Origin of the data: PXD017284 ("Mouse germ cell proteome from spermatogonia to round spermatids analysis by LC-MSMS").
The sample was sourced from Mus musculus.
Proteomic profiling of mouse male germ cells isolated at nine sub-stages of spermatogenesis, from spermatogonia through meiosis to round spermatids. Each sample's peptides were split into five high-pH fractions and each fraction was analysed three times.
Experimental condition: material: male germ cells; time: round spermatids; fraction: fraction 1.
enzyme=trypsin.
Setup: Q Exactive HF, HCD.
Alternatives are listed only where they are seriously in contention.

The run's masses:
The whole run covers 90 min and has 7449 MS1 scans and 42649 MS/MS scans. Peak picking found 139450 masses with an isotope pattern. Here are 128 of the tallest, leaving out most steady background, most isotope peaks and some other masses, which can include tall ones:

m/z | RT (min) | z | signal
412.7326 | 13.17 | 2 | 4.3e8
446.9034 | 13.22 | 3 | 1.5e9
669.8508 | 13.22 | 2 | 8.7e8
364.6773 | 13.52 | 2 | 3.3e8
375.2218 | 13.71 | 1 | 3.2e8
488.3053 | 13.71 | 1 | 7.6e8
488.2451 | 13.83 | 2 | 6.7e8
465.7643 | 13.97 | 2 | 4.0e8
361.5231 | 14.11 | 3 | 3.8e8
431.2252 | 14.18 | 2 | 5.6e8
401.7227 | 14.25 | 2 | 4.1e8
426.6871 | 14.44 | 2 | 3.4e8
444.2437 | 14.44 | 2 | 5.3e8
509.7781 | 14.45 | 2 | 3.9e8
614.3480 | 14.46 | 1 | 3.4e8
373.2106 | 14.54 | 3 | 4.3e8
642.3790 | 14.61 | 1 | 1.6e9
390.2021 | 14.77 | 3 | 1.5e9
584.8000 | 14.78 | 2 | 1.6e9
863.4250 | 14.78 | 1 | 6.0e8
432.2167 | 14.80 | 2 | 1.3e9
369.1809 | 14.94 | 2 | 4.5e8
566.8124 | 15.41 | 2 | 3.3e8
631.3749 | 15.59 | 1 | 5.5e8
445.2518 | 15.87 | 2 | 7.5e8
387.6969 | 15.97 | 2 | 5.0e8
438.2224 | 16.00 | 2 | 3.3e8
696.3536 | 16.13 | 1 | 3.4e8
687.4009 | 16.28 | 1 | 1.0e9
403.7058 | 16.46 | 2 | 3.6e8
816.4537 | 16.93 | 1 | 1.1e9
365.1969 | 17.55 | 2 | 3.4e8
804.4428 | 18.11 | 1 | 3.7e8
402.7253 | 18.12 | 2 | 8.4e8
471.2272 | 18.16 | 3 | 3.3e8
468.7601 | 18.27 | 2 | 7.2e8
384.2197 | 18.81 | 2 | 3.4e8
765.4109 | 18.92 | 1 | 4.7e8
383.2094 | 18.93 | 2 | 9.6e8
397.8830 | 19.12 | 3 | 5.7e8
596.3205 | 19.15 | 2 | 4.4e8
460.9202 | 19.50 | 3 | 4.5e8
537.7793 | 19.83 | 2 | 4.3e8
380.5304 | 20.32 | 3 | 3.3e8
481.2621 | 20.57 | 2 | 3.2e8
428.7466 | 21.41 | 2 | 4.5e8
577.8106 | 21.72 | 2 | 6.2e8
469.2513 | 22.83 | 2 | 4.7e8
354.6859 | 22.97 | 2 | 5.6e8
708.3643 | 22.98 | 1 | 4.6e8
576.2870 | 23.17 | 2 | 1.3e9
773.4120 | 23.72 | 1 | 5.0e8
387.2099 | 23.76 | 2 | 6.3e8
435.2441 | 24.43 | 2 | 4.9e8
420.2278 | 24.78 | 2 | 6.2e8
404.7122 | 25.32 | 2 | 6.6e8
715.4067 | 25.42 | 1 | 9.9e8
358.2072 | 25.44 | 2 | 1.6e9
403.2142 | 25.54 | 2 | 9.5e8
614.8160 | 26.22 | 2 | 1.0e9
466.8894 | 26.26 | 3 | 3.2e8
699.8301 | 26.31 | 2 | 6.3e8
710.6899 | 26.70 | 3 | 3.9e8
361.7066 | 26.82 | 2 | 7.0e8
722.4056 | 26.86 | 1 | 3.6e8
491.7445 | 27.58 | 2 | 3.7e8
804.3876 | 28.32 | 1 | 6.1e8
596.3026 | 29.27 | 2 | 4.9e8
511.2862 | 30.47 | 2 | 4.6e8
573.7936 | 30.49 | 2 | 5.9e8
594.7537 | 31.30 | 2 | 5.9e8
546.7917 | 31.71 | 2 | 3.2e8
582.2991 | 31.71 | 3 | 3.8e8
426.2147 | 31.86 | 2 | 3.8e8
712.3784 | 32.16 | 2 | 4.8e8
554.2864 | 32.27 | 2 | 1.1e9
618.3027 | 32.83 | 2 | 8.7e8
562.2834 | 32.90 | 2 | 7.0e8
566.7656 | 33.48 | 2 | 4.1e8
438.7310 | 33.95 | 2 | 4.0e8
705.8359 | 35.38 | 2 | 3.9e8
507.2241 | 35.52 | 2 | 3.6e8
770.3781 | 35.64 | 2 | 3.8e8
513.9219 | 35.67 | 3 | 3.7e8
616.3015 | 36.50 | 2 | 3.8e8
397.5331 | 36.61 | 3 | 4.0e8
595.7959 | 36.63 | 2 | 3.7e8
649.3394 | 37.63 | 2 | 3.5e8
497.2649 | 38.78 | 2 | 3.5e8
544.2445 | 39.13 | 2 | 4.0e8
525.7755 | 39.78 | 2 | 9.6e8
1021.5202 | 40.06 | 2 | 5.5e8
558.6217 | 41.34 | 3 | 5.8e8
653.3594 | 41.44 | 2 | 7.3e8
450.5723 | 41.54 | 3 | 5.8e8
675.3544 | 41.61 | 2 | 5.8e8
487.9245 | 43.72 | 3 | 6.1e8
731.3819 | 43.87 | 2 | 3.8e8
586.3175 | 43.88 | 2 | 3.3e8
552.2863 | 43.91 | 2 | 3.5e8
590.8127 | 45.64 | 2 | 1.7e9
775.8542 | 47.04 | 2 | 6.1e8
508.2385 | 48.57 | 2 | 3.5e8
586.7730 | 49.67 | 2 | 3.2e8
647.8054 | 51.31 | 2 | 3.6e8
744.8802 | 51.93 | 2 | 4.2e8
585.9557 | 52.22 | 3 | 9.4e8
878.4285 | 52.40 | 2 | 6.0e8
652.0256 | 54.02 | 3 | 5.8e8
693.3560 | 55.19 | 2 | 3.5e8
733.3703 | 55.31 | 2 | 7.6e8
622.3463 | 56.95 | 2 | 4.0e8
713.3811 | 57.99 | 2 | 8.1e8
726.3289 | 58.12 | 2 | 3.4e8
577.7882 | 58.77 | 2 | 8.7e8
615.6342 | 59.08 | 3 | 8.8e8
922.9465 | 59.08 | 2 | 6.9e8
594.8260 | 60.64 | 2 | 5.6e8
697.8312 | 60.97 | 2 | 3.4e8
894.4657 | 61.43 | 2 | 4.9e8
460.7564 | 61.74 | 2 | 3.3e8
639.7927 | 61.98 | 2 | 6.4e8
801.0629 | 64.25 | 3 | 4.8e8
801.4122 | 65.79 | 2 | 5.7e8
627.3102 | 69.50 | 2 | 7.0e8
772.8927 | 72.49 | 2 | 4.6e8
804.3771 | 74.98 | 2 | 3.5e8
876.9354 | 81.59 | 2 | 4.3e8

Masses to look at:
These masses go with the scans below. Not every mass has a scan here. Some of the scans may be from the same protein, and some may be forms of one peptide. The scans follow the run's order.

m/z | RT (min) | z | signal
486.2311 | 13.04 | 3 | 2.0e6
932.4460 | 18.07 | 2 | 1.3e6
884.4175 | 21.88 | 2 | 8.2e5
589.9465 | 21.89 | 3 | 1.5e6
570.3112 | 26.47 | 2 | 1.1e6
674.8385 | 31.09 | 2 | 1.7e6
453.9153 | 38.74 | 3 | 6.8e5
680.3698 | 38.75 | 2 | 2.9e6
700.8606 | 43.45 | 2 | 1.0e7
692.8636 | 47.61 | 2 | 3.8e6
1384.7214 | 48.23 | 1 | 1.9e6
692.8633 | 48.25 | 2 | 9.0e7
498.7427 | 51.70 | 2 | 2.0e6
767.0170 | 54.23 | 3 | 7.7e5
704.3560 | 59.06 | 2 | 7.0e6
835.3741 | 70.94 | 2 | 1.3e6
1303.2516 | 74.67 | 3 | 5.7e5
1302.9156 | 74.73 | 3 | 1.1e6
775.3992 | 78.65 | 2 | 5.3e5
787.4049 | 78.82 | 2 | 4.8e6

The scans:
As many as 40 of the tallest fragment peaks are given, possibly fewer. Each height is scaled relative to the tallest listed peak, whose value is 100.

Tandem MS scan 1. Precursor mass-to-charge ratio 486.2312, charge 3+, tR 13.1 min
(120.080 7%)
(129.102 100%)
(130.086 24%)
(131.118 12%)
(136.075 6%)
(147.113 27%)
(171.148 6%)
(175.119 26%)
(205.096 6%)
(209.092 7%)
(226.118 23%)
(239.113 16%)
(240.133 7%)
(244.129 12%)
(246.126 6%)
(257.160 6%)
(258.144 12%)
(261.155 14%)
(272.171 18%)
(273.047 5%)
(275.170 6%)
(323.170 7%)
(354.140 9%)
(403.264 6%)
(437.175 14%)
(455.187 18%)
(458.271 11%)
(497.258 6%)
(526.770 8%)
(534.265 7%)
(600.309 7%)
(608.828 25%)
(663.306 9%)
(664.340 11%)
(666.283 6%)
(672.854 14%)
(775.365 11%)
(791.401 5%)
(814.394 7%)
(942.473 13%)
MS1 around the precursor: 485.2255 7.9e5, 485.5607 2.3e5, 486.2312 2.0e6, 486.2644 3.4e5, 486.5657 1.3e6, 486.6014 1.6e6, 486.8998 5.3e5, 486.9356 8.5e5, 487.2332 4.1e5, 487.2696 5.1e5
Sequences that fit:
- HTDTPNKEC[+57.0215]INK - 0.99
Peak identities:
(120.080 7%) (unknown)
(129.102 100%) (y1-H2O)
(130.086 24%) (y1-NH3)
(131.118 12%) (unknown)
(136.075 6%) (unknown)
(147.113 27%) (y1)
(171.148 6%) (unknown)
(175.119 26%) (unknown)
(205.096 6%) (unknown)
(209.092 7%) (unknown)
(226.118 23%) (unknown)
(239.113 16%) (b2)
(240.133 7%) (unknown)
(244.129 12%) (y2-NH3)
(246.126 6%) (unknown)
(257.160 6%) (unknown)
(258.144 12%) (unknown)
(261.155 14%) (y2)
(272.171 18%) (unknown)
(273.047 5%) (unknown)
(275.170 6%) (unknown)
(323.170 7%) (unknown)
(354.140 9%) (b3)
(403.264 6%) (unknown)
(437.175 14%) (b4-H2O)
(455.187 18%) (b4)
(458.271 11%) (unknown)
(497.258 6%) (unknown)
(526.770 8%) (unknown)
(534.265 7%) (y4)
(600.309 7%) (unknown)
(608.828 25%) (unknown)
(663.306 9%) (y5)
(664.340 11%) (unknown)
(666.283 6%) (b6)
(672.854 14%) (unknown)
(775.365 11%) (unknown)
(791.401 5%) (y6)
(814.394 7%) (unknown)
(942.473 13%) (unknown)

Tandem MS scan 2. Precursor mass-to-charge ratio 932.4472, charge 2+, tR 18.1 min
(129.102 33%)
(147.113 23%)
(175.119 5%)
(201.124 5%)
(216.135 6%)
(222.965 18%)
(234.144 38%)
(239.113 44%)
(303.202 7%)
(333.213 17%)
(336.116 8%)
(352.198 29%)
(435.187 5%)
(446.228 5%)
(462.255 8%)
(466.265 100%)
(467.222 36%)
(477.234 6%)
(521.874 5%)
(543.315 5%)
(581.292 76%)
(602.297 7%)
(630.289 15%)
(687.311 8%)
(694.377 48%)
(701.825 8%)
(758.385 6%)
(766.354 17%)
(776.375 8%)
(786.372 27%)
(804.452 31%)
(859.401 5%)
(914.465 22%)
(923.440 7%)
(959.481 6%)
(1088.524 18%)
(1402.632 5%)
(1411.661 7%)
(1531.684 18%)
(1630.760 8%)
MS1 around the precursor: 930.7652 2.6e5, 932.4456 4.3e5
Sequences that fit:
- SKEDRETLEGQEEVSK - 0.90
Peak identities:
(129.102 33%) (y1-H2O)
(147.113 23%) (y1)
(175.119 5%) (unknown)
(201.124 5%) (unknown)
(216.135 6%) (b2)
(222.965 18%) (unknown)
(234.144 38%) (y2)
(239.113 44%) (unknown)
(303.202 7%) (unknown)
(333.213 17%) (y3)
(336.116 8%) (unknown)
(352.198 29%) (unknown)
(435.187 5%) (unknown)
(446.228 5%) (unknown)
(462.255 8%) (y4)
(466.265 100%) (unknown)
(467.222 36%) (unknown)
(477.234 6%) (unknown)
(521.874 5%) (unknown)
(543.315 5%) (unknown)
(581.292 76%) (unknown)
(602.297 7%) (unknown)
(630.289 15%) (unknown)
(687.311 8%) (unknown)
(694.377 48%) (unknown)
(701.825 8%) (b12 2+)
(758.385 6%) (unknown)
(766.354 17%) (b13 2+)
(776.375 8%) (y7)
(786.372 27%) (unknown)
(804.452 31%) (unknown)
(859.401 5%) (b15 2+)
(914.465 22%) (unknown)
(923.440 7%) (precursor-H2O 2+)
(959.481 6%) (b8)
(1088.524 18%) (b9)
(1402.632 5%) (b12)
(1411.661 7%) (unknown)
(1531.684 18%) (b13)
(1630.760 8%) (b14)

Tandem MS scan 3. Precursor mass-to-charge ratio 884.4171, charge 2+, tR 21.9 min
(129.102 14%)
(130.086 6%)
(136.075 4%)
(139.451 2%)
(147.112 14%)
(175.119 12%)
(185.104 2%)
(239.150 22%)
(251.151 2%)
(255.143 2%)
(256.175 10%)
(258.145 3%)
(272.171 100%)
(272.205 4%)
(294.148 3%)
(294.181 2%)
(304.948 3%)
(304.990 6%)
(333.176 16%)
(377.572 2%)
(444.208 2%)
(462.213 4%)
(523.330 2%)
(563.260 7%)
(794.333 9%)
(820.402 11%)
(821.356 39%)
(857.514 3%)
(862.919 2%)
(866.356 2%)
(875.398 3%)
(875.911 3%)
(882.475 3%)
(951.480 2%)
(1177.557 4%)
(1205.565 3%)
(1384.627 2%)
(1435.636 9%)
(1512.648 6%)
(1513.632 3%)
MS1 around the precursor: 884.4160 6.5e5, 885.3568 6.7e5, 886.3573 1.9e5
Sequences that fit:
- VRPAVASSNC[+57.0215]YTEGEK - 0.90
Peak identities:
(129.102 14%) (y1-H2O)
(130.086 6%) (y1-NH3)
(136.075 4%) (Y immonium)
(139.451 2%) (unknown)
(147.112 14%) (y1)
(175.119 12%) (unknown)
(185.104 2%) (unknown)
(239.150 22%) (b2-NH3)
(251.151 2%) (unknown)
(255.143 2%) (unknown)
(256.175 10%) (b2)
(258.145 3%) (y2-H2O)
(272.171 100%) (unknown)
(272.205 4%) (unknown)
(294.148 3%) (unknown)
(294.181 2%) (unknown)
(304.948 3%) (unknown)
(304.990 6%) (unknown)
(333.176 16%) (y3)
(377.572 2%) (unknown)
(444.208 2%) (y4-H2O)
(462.213 4%) (y4)
(523.330 2%) (b5)
(563.260 7%) (y5)
(794.333 9%) (unknown)
(820.402 11%) (unknown)
(821.356 39%) (unknown)
(857.514 3%) (unknown)
(862.919 2%) (unknown)
(866.356 2%) (unknown)
(875.398 3%) (precursor-H2O 2+)
(875.911 3%) (precursor-NH3 2+)
(882.475 3%) (b9)
(951.480 2%) (unknown)
(1177.557 4%) (unknown)
(1205.565 3%) (b11)
(1384.627 2%) (unknown)
(1435.636 9%) (b13)
(1512.648 6%) (y14)
(1513.632 3%) (unknown)

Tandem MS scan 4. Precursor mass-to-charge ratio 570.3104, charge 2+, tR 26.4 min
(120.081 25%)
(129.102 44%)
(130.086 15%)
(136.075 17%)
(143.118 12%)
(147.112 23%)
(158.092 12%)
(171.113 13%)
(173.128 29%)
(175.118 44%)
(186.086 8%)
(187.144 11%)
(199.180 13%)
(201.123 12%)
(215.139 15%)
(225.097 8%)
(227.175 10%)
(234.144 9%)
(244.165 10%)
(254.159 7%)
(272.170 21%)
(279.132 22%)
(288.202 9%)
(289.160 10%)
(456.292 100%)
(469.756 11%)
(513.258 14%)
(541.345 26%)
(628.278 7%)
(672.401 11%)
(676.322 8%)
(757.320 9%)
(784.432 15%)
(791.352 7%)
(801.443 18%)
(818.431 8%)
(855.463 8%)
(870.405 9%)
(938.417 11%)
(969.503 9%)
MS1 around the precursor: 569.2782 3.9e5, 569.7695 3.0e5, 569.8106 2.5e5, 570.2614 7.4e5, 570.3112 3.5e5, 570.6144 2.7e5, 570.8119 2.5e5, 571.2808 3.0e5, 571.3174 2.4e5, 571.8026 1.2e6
Sequences that fit:
- VANANEPGVLR - 0.99
Peak identities:
(120.081 25%) (unknown)
(129.102 44%) (unknown)
(130.086 15%) (unknown)
(136.075 17%) (unknown)
(143.118 12%) (a2)
(147.112 23%) (unknown)
(158.092 12%) (y1-NH3)
(171.113 13%) (b2)
(173.128 29%) (unknown)
(175.118 44%) (y1)
(186.086 8%) (unknown)
(187.144 11%) (unknown)
(199.180 13%) (unknown)
(201.123 12%) (unknown)
(215.139 15%) (unknown)
(225.097 8%) (unknown)
(227.175 10%) (unknown)
(234.144 9%) (unknown)
(244.165 10%) (unknown)
(254.159 7%) (unknown)
(272.170 21%) (unknown)
(279.132 22%) (unknown)
(288.202 9%) (y2)
(289.160 10%) (unknown)
(456.292 100%) (unknown)
(469.756 11%) (unknown)
(513.258 14%) (unknown)
(541.345 26%) (y5)
(628.278 7%) (unknown)
(672.401 11%) (unknown)
(676.322 8%) (unknown)
(757.320 9%) (unknown)
(784.432 15%) (y7)
(791.352 7%) (unknown)
(801.443 18%) (unknown)
(818.431 8%) (unknown)
(855.463 8%) (y8)
(870.405 9%) (unknown)
(938.417 11%) (unknown)
(969.503 9%) (y9)

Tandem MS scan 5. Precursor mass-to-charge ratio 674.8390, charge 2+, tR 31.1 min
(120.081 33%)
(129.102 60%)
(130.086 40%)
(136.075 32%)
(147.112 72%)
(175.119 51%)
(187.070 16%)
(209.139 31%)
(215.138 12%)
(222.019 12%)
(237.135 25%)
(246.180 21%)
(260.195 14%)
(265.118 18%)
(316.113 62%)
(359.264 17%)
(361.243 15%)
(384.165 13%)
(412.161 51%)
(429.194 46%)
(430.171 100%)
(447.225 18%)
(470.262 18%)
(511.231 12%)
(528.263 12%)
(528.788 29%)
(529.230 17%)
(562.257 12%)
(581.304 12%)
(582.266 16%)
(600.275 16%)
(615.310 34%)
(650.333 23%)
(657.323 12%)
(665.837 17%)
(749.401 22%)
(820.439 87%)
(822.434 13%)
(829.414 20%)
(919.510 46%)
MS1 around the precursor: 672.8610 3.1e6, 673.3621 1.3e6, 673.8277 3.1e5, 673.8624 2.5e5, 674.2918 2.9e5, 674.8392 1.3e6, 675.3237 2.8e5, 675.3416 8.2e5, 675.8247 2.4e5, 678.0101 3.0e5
Sequences that fit:
- EYHVAVSSDTIK - 0.99
Peak identities:
(120.081 33%) (unknown)
(129.102 60%) (y1-H2O)
(130.086 40%) (y1-NH3)
(136.075 32%) (Y immonium)
(147.112 72%) (y1)
(175.119 51%) (unknown)
(187.070 16%) (unknown)
(209.139 31%) (internal HV-CO)
(215.138 12%) (internal TI)
(222.019 12%) (unknown)
(237.135 25%) (internal HV)
(246.180 21%) (unknown)
(260.195 14%) (y2)
(265.118 18%) (a2)
(316.113 62%) (unknown)
(359.264 17%) (unknown)
(361.243 15%) (y3)
(384.165 13%) (unknown)
(412.161 51%) (b3-H2O)
(429.194 46%) (unknown)
(430.171 100%) (b3)
(447.225 18%) (unknown)
(470.262 18%) (unknown)
(511.231 12%) (b4-H2O)
(528.263 12%) (unknown)
(528.788 29%) (y10 2+)
(529.230 17%) (unknown)
(562.257 12%) (unknown)
(581.304 12%) (unknown)
(582.266 16%) (b5-H2O)
(600.275 16%) (b5)
(615.310 34%) (unknown)
(650.333 23%) (y6)
(657.323 12%) (unknown)
(665.837 17%) (precursor-H2O 2+)
(749.401 22%) (y7)
(820.439 87%) (y8)
(822.434 13%) (unknown)
(829.414 20%) (unknown)
(919.510 46%) (y9)

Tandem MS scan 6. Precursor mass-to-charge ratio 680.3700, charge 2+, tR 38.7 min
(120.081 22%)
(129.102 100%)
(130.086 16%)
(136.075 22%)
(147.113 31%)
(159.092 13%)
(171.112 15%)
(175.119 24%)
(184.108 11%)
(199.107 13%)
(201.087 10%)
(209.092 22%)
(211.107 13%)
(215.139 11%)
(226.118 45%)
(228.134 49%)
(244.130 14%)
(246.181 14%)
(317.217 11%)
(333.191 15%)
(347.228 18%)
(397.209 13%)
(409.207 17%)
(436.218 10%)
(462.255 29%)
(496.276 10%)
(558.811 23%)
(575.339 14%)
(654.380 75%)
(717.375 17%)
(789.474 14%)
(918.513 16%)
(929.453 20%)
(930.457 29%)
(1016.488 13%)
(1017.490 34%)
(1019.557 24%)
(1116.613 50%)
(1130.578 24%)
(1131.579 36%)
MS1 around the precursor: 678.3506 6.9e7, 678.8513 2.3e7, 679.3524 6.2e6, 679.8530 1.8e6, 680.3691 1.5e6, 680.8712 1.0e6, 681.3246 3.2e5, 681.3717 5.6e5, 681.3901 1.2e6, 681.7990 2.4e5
Sequences that fit:
- DKPTETLLN[+0.9840]TVK - 0.99
Peak identities:
(120.081 22%) (unknown)
(129.102 100%) (y1-H2O)
(130.086 16%) (y1-NH3)
(136.075 22%) (unknown)
(147.113 31%) (y1)
(159.092 13%) (unknown)
(171.112 15%) (unknown)
(175.119 24%) (unknown)
(184.108 11%) (unknown)
(199.107 13%) (unknown)
(201.087 10%) (unknown)
(209.092 22%) (unknown)
(211.107 13%) (unknown)
(215.139 11%) (unknown)
(226.118 45%) (b2-H2O)
(228.134 49%) (unknown)
(244.130 14%) (b2)
(246.181 14%) (y2)
(317.217 11%) (unknown)
(333.191 15%) (unknown)
(347.228 18%) (y3)
(397.209 13%) (unknown)
(409.207 17%) (unknown)
(436.218 10%) (unknown)
(462.255 29%) (y4)
(496.276 10%) (unknown)
(558.811 23%) (y10 2+)
(575.339 14%) (y5)
(654.380 75%) (unknown)
(717.375 17%) (unknown)
(789.474 14%) (y7)
(918.513 16%) (y8)
(929.453 20%) (unknown)
(930.457 29%) (unknown)
(1016.488 13%) (unknown)
(1017.490 34%) (unknown)
(1019.557 24%) (y9)
(1116.613 50%) (y10)
(1130.578 24%) (unknown)
(1131.579 36%) (unknown)

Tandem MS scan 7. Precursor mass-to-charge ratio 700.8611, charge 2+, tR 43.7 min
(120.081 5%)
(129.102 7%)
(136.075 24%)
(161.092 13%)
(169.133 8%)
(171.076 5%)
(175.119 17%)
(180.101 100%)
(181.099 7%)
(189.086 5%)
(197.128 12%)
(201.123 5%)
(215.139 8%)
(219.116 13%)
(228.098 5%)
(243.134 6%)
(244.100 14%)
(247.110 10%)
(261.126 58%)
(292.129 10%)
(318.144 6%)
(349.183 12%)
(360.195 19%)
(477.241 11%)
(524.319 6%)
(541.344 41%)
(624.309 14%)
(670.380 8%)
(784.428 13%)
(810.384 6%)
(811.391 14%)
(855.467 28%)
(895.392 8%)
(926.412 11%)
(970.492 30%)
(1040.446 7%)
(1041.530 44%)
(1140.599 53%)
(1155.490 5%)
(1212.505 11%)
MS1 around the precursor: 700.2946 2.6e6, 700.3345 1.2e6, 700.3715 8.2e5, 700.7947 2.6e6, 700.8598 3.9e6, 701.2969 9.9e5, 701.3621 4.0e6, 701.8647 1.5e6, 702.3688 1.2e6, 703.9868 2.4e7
Against scan 4, this peptide measures about 261.10 Da heavier. The peaks in common include that scan's y1, y5, y7 and y8.
Sequences that fit:
- IM[+15.9949]VAN[+0.9840]ANEPGVLR - 0.99
Peak identities:
(120.081 5%) (unknown)
(129.102 7%) (unknown)
(136.075 24%) (unknown)
(161.092 13%) (unknown)
(169.133 8%) (unknown)
(171.076 5%) (unknown)
(175.119 17%) (y1)
(180.101 100%) (unknown)
(181.099 7%) (unknown)
(189.086 5%) (unknown)
(197.128 12%) (b2-CH4SO)
(201.123 5%) (unknown)
(215.139 8%) (unknown)
(219.116 13%) (internal M[+15.9949]V-CO)
(228.098 5%) (unknown)
(243.134 6%) (unknown)
(244.100 14%) (unknown)
(247.110 10%) (internal M[+15.9949]V)
(261.126 58%) (b2)
(292.129 10%) (unknown)
(318.144 6%) (unknown)
(349.183 12%) (unknown)
(360.195 19%) (b3)
(477.241 11%) (y9-NH3 2+)
(524.319 6%) (y5-NH3)
(541.344 41%) (y5)
(624.309 14%) (unknown)
(670.380 8%) (y6)
(784.428 13%) (y7)
(810.384 6%) (unknown)
(811.391 14%) (unknown)
(855.467 28%) (y8)
(895.392 8%) (unknown)
(926.412 11%) (unknown)
(970.492 30%) (y9)
(1040.446 7%) (unknown)
(1041.530 44%) (y10)
(1140.599 53%) (y11)
(1155.490 5%) (unknown)
(1212.505 11%) (unknown)

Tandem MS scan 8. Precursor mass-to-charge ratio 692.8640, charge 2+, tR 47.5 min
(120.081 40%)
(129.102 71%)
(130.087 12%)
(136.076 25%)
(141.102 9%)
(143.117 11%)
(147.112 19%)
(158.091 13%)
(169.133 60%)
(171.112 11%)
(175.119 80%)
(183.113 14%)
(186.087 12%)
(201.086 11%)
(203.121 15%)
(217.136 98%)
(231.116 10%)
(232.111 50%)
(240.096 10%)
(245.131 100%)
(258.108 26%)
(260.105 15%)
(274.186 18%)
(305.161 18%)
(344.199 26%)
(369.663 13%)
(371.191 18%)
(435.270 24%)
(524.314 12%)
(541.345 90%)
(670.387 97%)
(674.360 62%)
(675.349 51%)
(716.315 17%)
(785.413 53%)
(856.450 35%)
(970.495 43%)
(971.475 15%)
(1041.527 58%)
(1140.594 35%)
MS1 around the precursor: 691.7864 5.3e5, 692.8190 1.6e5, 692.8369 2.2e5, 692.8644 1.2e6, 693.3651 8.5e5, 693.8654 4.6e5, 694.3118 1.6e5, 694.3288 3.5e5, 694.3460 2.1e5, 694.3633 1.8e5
Compared with scan 7, the neutral mass is about 15.99 Da lighter. Recurring here: that scan's y1, y5, y6, y9, y10 and y11. Shifted by that mass: scan 7's b2 to 245.131, b3 to 344.199.
Sequences that fit:
- IMVANAN[+0.9840]EPGVLR - 0.99
Peak identities:
(120.081 40%) (unknown)
(129.102 71%) (unknown)
(130.087 12%) (unknown)
(136.076 25%) (unknown)
(141.102 9%) (unknown)
(143.117 11%) (internal VA-CO)
(147.112 19%) (unknown)
(158.091 13%) (y1-NH3)
(169.133 60%) (unknown)
(171.112 11%) (internal VA)
(175.119 80%) (y1)
(183.113 14%) (unknown)
(186.087 12%) (internal AN)
(201.086 11%) (unknown)
(203.121 15%) (internal MV-CO)
(217.136 98%) (a2)
(231.116 10%) (internal MV)
(232.111 50%) (unknown)
(240.096 10%) (unknown)
(245.131 100%) (b2)
(258.108 26%) (unknown)
(260.105 15%) (unknown)
(274.186 18%) (unknown)
(305.161 18%) (unknown)
(344.199 26%) (b3)
(369.663 13%) (unknown)
(371.191 18%) (unknown)
(435.270 24%) (unknown)
(524.314 12%) (y5-NH3)
(541.345 90%) (y5)
(670.387 97%) (y6)
(674.360 62%) (unknown)
(675.349 51%) (unknown)
(716.315 17%) (unknown)
(785.413 53%) (y7)
(856.450 35%) (y8)
(970.495 43%) (y9)
(971.475 15%) (unknown)
(1041.527 58%) (y10)
(1140.594 35%) (y11)

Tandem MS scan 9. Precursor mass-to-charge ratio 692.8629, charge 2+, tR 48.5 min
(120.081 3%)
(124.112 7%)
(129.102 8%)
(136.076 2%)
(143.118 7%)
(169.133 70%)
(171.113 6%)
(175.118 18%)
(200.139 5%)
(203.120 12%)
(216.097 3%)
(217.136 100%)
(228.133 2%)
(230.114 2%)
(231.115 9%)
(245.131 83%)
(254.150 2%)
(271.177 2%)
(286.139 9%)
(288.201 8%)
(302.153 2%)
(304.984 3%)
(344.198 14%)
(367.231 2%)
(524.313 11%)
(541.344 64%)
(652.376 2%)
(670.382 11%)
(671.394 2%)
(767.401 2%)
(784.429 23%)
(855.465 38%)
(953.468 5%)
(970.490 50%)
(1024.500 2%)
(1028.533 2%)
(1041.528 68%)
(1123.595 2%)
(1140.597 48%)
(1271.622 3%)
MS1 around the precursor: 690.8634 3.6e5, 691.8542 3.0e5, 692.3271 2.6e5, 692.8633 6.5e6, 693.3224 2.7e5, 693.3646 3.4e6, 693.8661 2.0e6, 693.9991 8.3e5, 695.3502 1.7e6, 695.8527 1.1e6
The same precursor as scan 8. A modification may sit on another residue here, which would move the fragments between the two sites. Recurring here: scan 8's b2, b3, y1, y5, y6, y9, y10 and y11.
Sequences that fit:
- IMVAN[+0.9840]ANEPGVLR - 0.99
Peak identities:
(120.081 3%) (unknown)
(124.112 7%) (unknown)
(129.102 8%) (unknown)
(136.076 2%) (unknown)
(143.118 7%) (internal VA-CO)
(169.133 70%) (unknown)
(171.113 6%) (internal VA)
(175.118 18%) (y1)
(200.139 5%) (unknown)
(203.120 12%) (internal MV-CO)
(216.097 3%) (unknown)
(217.136 100%) (a2)
(228.133 2%) (unknown)
(230.114 2%) (unknown)
(231.115 9%) (internal MV)
(245.131 83%) (b2)
(254.150 2%) (internal PGV)
(271.177 2%) (y2-NH3)
(286.139 9%) (internal VAN[+0.9840])
(288.201 8%) (y2)
(302.153 2%) (internal MVA)
(304.984 3%) (unknown)
(344.198 14%) (b3)
(367.231 2%) (internal PGVL)
(524.313 11%) (y5-NH3)
(541.344 64%) (y5)
(652.376 2%) (y6-H2O)
(670.382 11%) (y6)
(671.394 2%) (unknown)
(767.401 2%) (y7-NH3)
(784.429 23%) (y7)
(855.465 38%) (y8)
(953.468 5%) (y9-NH3)
(970.490 50%) (y9)
(1024.500 2%) (y10-NH3)
(1028.533 2%) (unknown)
(1041.528 68%) (y10)
(1123.595 2%) (unknown)
(1140.597 48%) (y11)
(1271.622 3%) (unknown)

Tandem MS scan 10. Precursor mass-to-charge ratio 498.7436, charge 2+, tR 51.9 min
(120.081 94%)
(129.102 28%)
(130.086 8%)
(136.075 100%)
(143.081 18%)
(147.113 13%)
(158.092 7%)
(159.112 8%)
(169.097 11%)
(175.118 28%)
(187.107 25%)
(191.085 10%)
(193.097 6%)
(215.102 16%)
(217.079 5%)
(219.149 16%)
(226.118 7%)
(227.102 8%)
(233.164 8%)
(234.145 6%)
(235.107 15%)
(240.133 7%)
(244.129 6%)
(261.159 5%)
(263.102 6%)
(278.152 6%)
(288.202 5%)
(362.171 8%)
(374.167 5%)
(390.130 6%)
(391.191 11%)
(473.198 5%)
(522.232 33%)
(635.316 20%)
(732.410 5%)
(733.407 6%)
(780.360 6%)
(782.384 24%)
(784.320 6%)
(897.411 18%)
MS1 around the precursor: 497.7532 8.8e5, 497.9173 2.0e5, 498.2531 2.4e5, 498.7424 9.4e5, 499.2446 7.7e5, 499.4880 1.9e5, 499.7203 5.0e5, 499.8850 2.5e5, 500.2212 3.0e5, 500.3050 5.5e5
Sequences that fit:
- VDFLMSER - 0.99
Peak identities:
(120.081 94%) (F immonium)
(129.102 28%) (unknown)
(130.086 8%) (unknown)
(136.075 100%) (unknown)
(143.081 18%) (unknown)
(147.113 13%) (unknown)
(158.092 7%) (y1-NH3)
(159.112 8%) (unknown)
(169.097 11%) (unknown)
(175.118 28%) (y1)
(187.107 25%) (a2)
(191.085 10%) (unknown)
(193.097 6%) (unknown)
(215.102 16%) (b2)
(217.079 5%) (internal SE)
(219.149 16%) (unknown)
(226.118 7%) (unknown)
(227.102 8%) (unknown)
(233.164 8%) (internal FL-CO)
(234.145 6%) (unknown)
(235.107 15%) (internal DF-CO)
(240.133 7%) (unknown)
(244.129 6%) (unknown)
(261.159 5%) (internal FL)
(263.102 6%) (internal DF)
(278.152 6%) (unknown)
(288.202 5%) (unknown)
(362.171 8%) (b3)
(374.167 5%) (y3-NH3)
(390.130 6%) (unknown)
(391.191 11%) (y3)
(473.198 5%) (unknown)
(522.232 33%) (y4)
(635.316 20%) (y5)
(732.410 5%) (unknown)
(733.407 6%) (unknown)
(780.360 6%) (unknown)
(782.384 24%) (y6)
(784.320 6%) (unknown)
(897.411 18%) (y7)

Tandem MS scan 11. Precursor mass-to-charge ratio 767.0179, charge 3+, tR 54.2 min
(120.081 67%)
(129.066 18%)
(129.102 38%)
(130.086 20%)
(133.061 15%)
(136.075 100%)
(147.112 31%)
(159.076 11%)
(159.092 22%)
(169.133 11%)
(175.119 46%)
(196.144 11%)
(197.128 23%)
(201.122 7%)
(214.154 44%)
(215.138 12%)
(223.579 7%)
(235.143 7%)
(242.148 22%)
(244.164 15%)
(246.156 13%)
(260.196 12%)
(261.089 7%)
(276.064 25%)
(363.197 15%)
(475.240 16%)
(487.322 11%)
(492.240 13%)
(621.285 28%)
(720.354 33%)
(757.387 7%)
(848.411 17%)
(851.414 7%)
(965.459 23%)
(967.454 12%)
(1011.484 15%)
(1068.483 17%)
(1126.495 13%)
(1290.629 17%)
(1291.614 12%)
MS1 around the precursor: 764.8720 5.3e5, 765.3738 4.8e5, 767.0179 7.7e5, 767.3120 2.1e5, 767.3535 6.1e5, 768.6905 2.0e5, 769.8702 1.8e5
Sequences that fit:
- QITAQAWDGTTDYQVEETSR - 0.90
Peak identities:
(120.081 67%) (unknown)
(129.066 18%) (unknown)
(129.102 38%) (unknown)
(130.086 20%) (unknown)
(133.061 15%) (unknown)
(136.075 100%) (Y immonium)
(147.112 31%) (unknown)
(159.076 11%) (internal GT)
(159.092 22%) (W immonium)
(169.133 11%) (unknown)
(175.119 46%) (y1)
(196.144 11%) (unknown)
(197.128 23%) (internal IT-H2O)
(201.122 7%) (unknown)
(214.154 44%) (a2)
(215.138 12%) (internal IT)
(223.579 7%) (unknown)
(235.143 7%) (unknown)
(242.148 22%) (b2)
(244.164 15%) (unknown)
(246.156 13%) (unknown)
(260.196 12%) (unknown)
(261.089 7%) (unknown)
(276.064 25%) (unknown)
(363.197 15%) (y3)
(475.240 16%) (unknown)
(487.322 11%) (unknown)
(492.240 13%) (y4)
(621.285 28%) (y5)
(720.354 33%) (y6)
(757.387 7%) (unknown)
(848.411 17%) (y7)
(851.414 7%) (unknown)
(965.459 23%) (unknown)
(967.454 12%) (unknown)
(1011.484 15%) (y8)
(1068.483 17%) (unknown)
(1126.495 13%) (y9)
(1290.629 17%) (unknown)
(1291.614 12%) (unknown)

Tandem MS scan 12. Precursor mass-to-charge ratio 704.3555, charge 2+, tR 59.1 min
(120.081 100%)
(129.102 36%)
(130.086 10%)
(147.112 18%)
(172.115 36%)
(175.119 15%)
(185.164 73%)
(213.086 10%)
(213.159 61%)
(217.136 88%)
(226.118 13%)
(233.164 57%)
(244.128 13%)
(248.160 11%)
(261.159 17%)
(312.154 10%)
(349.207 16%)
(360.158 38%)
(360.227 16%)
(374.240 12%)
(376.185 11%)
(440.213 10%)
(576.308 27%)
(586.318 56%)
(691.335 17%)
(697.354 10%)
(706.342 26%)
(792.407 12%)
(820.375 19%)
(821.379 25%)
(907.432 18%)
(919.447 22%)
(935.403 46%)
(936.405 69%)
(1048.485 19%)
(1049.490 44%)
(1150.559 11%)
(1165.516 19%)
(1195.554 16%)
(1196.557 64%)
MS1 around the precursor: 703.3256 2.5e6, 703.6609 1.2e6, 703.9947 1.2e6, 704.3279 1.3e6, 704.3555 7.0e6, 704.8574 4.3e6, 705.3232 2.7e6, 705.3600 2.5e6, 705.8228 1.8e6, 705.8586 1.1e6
Sequences that fit:
- LVFLDEDASSGVR - 0.99
Peak identities:
(120.081 100%) (F immonium)
(129.102 36%) (unknown)
(130.086 10%) (unknown)
(147.112 18%) (unknown)
(172.115 36%) (unknown)
(175.119 15%) (y1)
(185.164 73%) (a2)
(213.086 10%) (unknown)
(213.159 61%) (b2)
(217.136 88%) (unknown)
(226.118 13%) (internal SGV-H2O)
(233.164 57%) (unknown)
(244.128 13%) (internal SGV)
(248.160 11%) (unknown)
(261.159 17%) (unknown)
(312.154 10%) (unknown)
(349.207 16%) (unknown)
(360.158 38%) (unknown)
(360.227 16%) (b3)
(374.240 12%) (unknown)
(376.185 11%) (internal FLD)
(440.213 10%) (unknown)
(576.308 27%) (y6)
(586.318 56%) (unknown)
(691.335 17%) (y7)
(697.354 10%) (unknown)
(706.342 26%) (unknown)
(792.407 12%) (unknown)
(820.375 19%) (y8)
(821.379 25%) (unknown)
(907.432 18%) (unknown)
(919.447 22%) (unknown)
(935.403 46%) (y9)
(936.405 69%) (unknown)
(1048.485 19%) (y10)
(1049.490 44%) (unknown)
(1150.559 11%) (unknown)
(1165.516 19%) (unknown)
(1195.554 16%) (y11)
(1196.557 64%) (unknown)

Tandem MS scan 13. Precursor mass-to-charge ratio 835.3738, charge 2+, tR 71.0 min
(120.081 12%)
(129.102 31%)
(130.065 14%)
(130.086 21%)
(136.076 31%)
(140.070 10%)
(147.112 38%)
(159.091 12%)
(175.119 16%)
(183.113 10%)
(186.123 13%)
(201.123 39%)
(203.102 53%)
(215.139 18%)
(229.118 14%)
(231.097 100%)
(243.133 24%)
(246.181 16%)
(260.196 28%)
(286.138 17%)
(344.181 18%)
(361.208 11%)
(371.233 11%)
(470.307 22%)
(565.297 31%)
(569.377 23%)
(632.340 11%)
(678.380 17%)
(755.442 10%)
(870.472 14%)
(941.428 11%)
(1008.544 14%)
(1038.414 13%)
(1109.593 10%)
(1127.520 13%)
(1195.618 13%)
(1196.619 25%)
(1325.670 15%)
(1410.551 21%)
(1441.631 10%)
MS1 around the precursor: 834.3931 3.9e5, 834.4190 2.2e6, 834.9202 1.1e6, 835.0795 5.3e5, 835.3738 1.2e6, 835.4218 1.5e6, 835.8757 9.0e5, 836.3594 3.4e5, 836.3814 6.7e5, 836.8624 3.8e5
Sequences that fit:
- EVADQWATDGWELK with a sodium ion in place of a proton (+21.982 Da); the site is not settled - 0.40
Peak identities:
(120.081 12%) (unknown)
(129.102 31%) (y1-H2O)
(130.065 14%) (unknown)
(130.086 21%) (y1-NH3)
(136.076 31%) (unknown)
(140.070 10%) (unknown)
(147.112 38%) (y1)
(159.091 12%) (W immonium)
(175.119 16%) (unknown)
(183.113 10%) (unknown)
(186.123 13%) (unknown)
(201.123 39%) (a2)
(203.102 53%) (unknown)
(215.139 18%) (unknown)
(229.118 14%) (b2)
(231.097 100%) (unknown)
(243.133 24%) (unknown)
(246.181 16%) (unknown)
(260.196 28%) (y2)
(286.138 17%) (internal VAD)
(344.181 18%) (unknown)
(361.208 11%) (unknown)
(371.233 11%) (unknown)
(470.307 22%) (unknown)
(565.297 31%) (unknown)
(569.377 23%) (unknown)
(632.340 11%) (y5)
(678.380 17%) (unknown)
(755.442 10%) (unknown)
(870.472 14%) (unknown)
(941.428 11%) (y8)
(1008.544 14%) (unknown)
(1038.414 13%) (b9)
(1109.593 10%) (unknown)
(1127.520 13%) (y9)
(1195.618 13%) (unknown)
(1196.619 25%) (unknown)
(1325.670 15%) (unknown)
(1410.551 21%) (b12)
(1441.631 10%) (y12)

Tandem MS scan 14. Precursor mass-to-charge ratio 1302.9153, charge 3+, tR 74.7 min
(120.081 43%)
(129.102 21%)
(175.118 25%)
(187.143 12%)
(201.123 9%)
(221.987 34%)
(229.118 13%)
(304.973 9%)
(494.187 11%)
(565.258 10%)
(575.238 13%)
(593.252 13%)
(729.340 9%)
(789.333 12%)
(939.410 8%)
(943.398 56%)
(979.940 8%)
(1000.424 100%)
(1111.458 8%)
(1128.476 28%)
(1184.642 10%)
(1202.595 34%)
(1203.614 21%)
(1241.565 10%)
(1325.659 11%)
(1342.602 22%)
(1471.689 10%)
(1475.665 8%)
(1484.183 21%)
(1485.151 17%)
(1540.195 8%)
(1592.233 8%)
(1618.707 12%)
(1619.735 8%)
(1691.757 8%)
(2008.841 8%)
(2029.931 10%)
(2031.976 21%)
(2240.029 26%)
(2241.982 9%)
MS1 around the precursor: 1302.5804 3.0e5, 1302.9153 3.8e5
Sequences that fit:
- FSDSGVESEPSSFATHPNPEIAFETLQGPGPC[+57.0215]NNER as its M+2 isotope - 0.90
Peak identities:
(120.081 43%) (F immonium)
(129.102 21%) (unknown)
(175.118 25%) (y1)
(187.143 12%) (unknown)
(201.123 9%) (internal VE-CO)
(221.987 34%) (unknown)
(229.118 13%) (internal VE)
(304.973 9%) (unknown)
(494.187 11%) (b5)
(565.258 10%) (a6)
(575.238 13%) (b6-H2O)
(593.252 13%) (b6)
(729.340 9%) (unknown)
(789.333 12%) (y6)
(939.410 8%) (unknown)
(943.398 56%) (y8)
(979.940 8%) (unknown)
(1000.424 100%) (y9)
(1111.458 8%) (y10-NH3)
(1128.476 28%) (y10)
(1184.642 10%) (unknown)
(1202.595 34%) (unknown)
(1203.614 21%) (unknown)
(1241.565 10%) (y11)
(1325.659 11%) (unknown)
(1342.602 22%) (y12)
(1471.689 10%) (unknown)
(1475.665 8%) (y27-NH3 2+)
(1484.183 21%) (y27 2+)
(1485.151 17%) (unknown)
(1540.195 8%) (y28-NH3 2+)
(1592.233 8%) (y29 2+)
(1618.707 12%) (y14)
(1619.735 8%) (unknown)
(1691.757 8%) (unknown)
(2008.841 8%) (unknown)
(2029.931 10%) (unknown)
(2031.976 21%) (unknown)
(2240.029 26%) (y20)
(2241.982 9%) (unknown)

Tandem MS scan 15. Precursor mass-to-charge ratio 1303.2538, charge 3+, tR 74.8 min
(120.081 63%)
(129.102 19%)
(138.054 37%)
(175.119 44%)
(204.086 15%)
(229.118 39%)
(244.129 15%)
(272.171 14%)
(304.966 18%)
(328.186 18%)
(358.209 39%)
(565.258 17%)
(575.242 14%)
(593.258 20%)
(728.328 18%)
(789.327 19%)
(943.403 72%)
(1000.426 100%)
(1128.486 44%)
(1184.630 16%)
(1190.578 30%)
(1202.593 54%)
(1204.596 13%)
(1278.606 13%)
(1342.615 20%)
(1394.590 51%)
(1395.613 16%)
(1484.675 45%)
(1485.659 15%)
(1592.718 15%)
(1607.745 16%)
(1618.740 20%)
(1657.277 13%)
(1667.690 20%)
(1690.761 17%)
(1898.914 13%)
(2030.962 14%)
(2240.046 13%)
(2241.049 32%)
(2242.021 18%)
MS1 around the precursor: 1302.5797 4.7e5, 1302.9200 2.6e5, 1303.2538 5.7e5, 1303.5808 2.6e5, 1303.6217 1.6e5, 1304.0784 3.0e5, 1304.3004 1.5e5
Sequences that fit:
- FSDSGVESEPSSFATHPN[+0.9840]PEIAFETLQGPGPC[+57.0215]NNER as its M+2 isotope - 0.70
- FSDSGVESEPSSFATHPNPEIAFETLQGPGPC[+57.0215]NNER as its M+3 isotope - 0.20
A deamidated peptide is hard to tell from a heavier isotope of the unmodified one.
Peak identities (first sequence):
(120.081 63%) (F immonium)
(129.102 19%) (unknown)
(138.054 37%) (unknown)
(175.119 44%) (y1)
(204.086 15%) (unknown)
(229.118 39%) (internal VE)
(244.129 15%) (internal SGV)
(272.171 14%) (unknown)
(304.966 18%) (unknown)
(328.186 18%) (unknown)
(358.209 39%) (unknown)
(565.258 17%) (a6)
(575.242 14%) (b6-H2O)
(593.258 20%) (b6)
(728.328 18%) (unknown)
(789.327 19%) (y6)
(943.403 72%) (y8)
(1000.426 100%) (y9)
(1128.486 44%) (y10)
(1184.630 16%) (unknown)
(1190.578 30%) (unknown)
(1202.593 54%) (unknown)
(1204.596 13%) (unknown)
(1278.606 13%) (unknown)
(1342.615 20%) (y12)
(1394.590 51%) (unknown)
(1395.613 16%) (unknown)
(1484.675 45%) (y27 2+)
(1485.659 15%) (unknown)
(1592.718 15%) (y29 2+)
(1607.745 16%) (b31 2+)
(1618.740 20%) (y14)
(1657.277 13%) (unknown)
(1667.690 20%) (unknown)
(1690.761 17%) (unknown)
(1898.914 13%) (unknown)
(2030.962 14%) (unknown)
(2240.046 13%) (unknown)
(2241.049 32%) (y20)
(2242.021 18%) (unknown)

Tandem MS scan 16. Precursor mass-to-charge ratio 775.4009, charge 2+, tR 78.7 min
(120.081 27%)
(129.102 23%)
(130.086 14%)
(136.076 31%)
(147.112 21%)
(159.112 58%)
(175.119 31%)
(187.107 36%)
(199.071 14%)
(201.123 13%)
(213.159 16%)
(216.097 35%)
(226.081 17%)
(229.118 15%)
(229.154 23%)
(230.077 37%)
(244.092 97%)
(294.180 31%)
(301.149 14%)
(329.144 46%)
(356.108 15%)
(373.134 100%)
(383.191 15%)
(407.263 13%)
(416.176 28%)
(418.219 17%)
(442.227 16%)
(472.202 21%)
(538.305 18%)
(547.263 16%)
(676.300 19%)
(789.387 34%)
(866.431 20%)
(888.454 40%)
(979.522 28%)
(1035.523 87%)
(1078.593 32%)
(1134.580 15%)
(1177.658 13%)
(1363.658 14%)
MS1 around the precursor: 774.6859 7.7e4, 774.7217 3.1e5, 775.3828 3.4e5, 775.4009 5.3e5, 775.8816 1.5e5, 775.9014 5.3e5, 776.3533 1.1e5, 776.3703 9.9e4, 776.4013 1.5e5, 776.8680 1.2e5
Sequences that fit:
- NEEVVLNDVMIFK - 0.99
Peak identities:
(120.081 27%) (F immonium)
(129.102 23%) (y1-H2O)
(130.086 14%) (y1-NH3)
(136.076 31%) (unknown)
(147.112 21%) (y1)
(159.112 58%) (unknown)
(175.119 31%) (unknown)
(187.107 36%) (unknown)
(199.071 14%) (unknown)
(201.123 13%) (internal EV-CO)
(213.159 16%) (internal VL)
(216.097 35%) (a2)
(226.081 17%) (b2-H2O)
(229.118 15%) (internal EV)
(229.154 23%) (unknown)
(230.077 37%) (internal ND)
(244.092 97%) (b2)
(294.180 31%) (y2)
(301.149 14%) (unknown)
(329.144 46%) (internal NDV)
(356.108 15%) (b3-NH3)
(373.134 100%) (b3)
(383.191 15%) (unknown)
(407.263 13%) (y3)
(416.176 28%) (unknown)
(418.219 17%) (unknown)
(442.227 16%) (internal VLND)
(472.202 21%) (b4)
(538.305 18%) (y4)
(547.263 16%) (unknown)
(676.300 19%) (unknown)
(789.387 34%) (unknown)
(866.431 20%) (unknown)
(888.454 40%) (unknown)
(979.522 28%) (y8)
(1035.523 87%) (unknown)
(1078.593 32%) (y9)
(1134.580 15%) (unknown)
(1177.658 13%) (y10)
(1363.658 14%) (unknown)

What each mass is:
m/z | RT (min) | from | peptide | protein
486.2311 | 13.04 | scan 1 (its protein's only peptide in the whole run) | HTDTPNKEC[+57.0215]INK | Zfc3h1 (rests on one peptide)
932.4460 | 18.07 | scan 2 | SKEDRETLEGQEEVSK | Clgn
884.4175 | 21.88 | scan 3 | VRPAVASSNC[+57.0215]YTEGEK | Fam135a
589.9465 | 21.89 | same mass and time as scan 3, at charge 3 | VRPAVASSNC[+57.0215]YTEGEK | Fam135a
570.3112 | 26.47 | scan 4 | VANANEPGVLR | Clgn
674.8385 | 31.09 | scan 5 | EYHVAVSSDTIK | Fam135a
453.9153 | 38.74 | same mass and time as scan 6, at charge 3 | DKPTETLLN[+0.9840]TVK | Strbp
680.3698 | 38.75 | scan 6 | DKPTETLLN[+0.9840]TVK | Strbp
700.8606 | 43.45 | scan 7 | IM[+15.9949]VAN[+0.9840]ANEPGVLR | Clgn
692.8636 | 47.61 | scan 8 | IMVANAN[+0.9840]EPGVLR | Clgn
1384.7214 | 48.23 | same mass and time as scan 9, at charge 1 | IMVAN[+0.9840]ANEPGVLR | Clgn
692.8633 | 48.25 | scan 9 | IMVAN[+0.9840]ANEPGVLR | Clgn
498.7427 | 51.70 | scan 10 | VDFLMSER | Fam135a
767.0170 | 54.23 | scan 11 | QITAQAWDGTTDYQVEETSR | Htatsf1
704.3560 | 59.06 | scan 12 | LVFLDEDASSGVR | Fam135a
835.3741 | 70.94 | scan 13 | EVADQWATDGWELK and a sodium ion in place of a proton (+21.982 Da), position not fixed by the fragments (only a guess) | Clgn, if the peptide is right
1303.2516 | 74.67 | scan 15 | FSDSGVESEPSSFATHPN[+0.9840]PEIAFETLQGPGPC[+57.0215]NNER as its M+2 isotope (uncertain) | Fam135a
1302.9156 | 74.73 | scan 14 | FSDSGVESEPSSFATHPNPEIAFETLQGPGPC[+57.0215]NNER as its M+2 isotope | Fam135a
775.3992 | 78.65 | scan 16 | NEEVVLNDVMIFK | Fam135a
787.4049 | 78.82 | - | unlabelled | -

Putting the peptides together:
- Scans 2, 4, 7, 8 and 9: 3 peptides of Calmegin (Clgn, P52194). These scans cover residues 448-460 and 561-576 of its 611 residues. Scan 13 may belong here too.
- Scans 3, 5, 10, 12, 14, 15 and 16: 6 peptides of Protein FAM135A (Fam135a, Q6NS59). These scans cover residues 78-90, 459-474, 743-754, 767-802, 923-935 and 1271-1278 of its 1506 residues.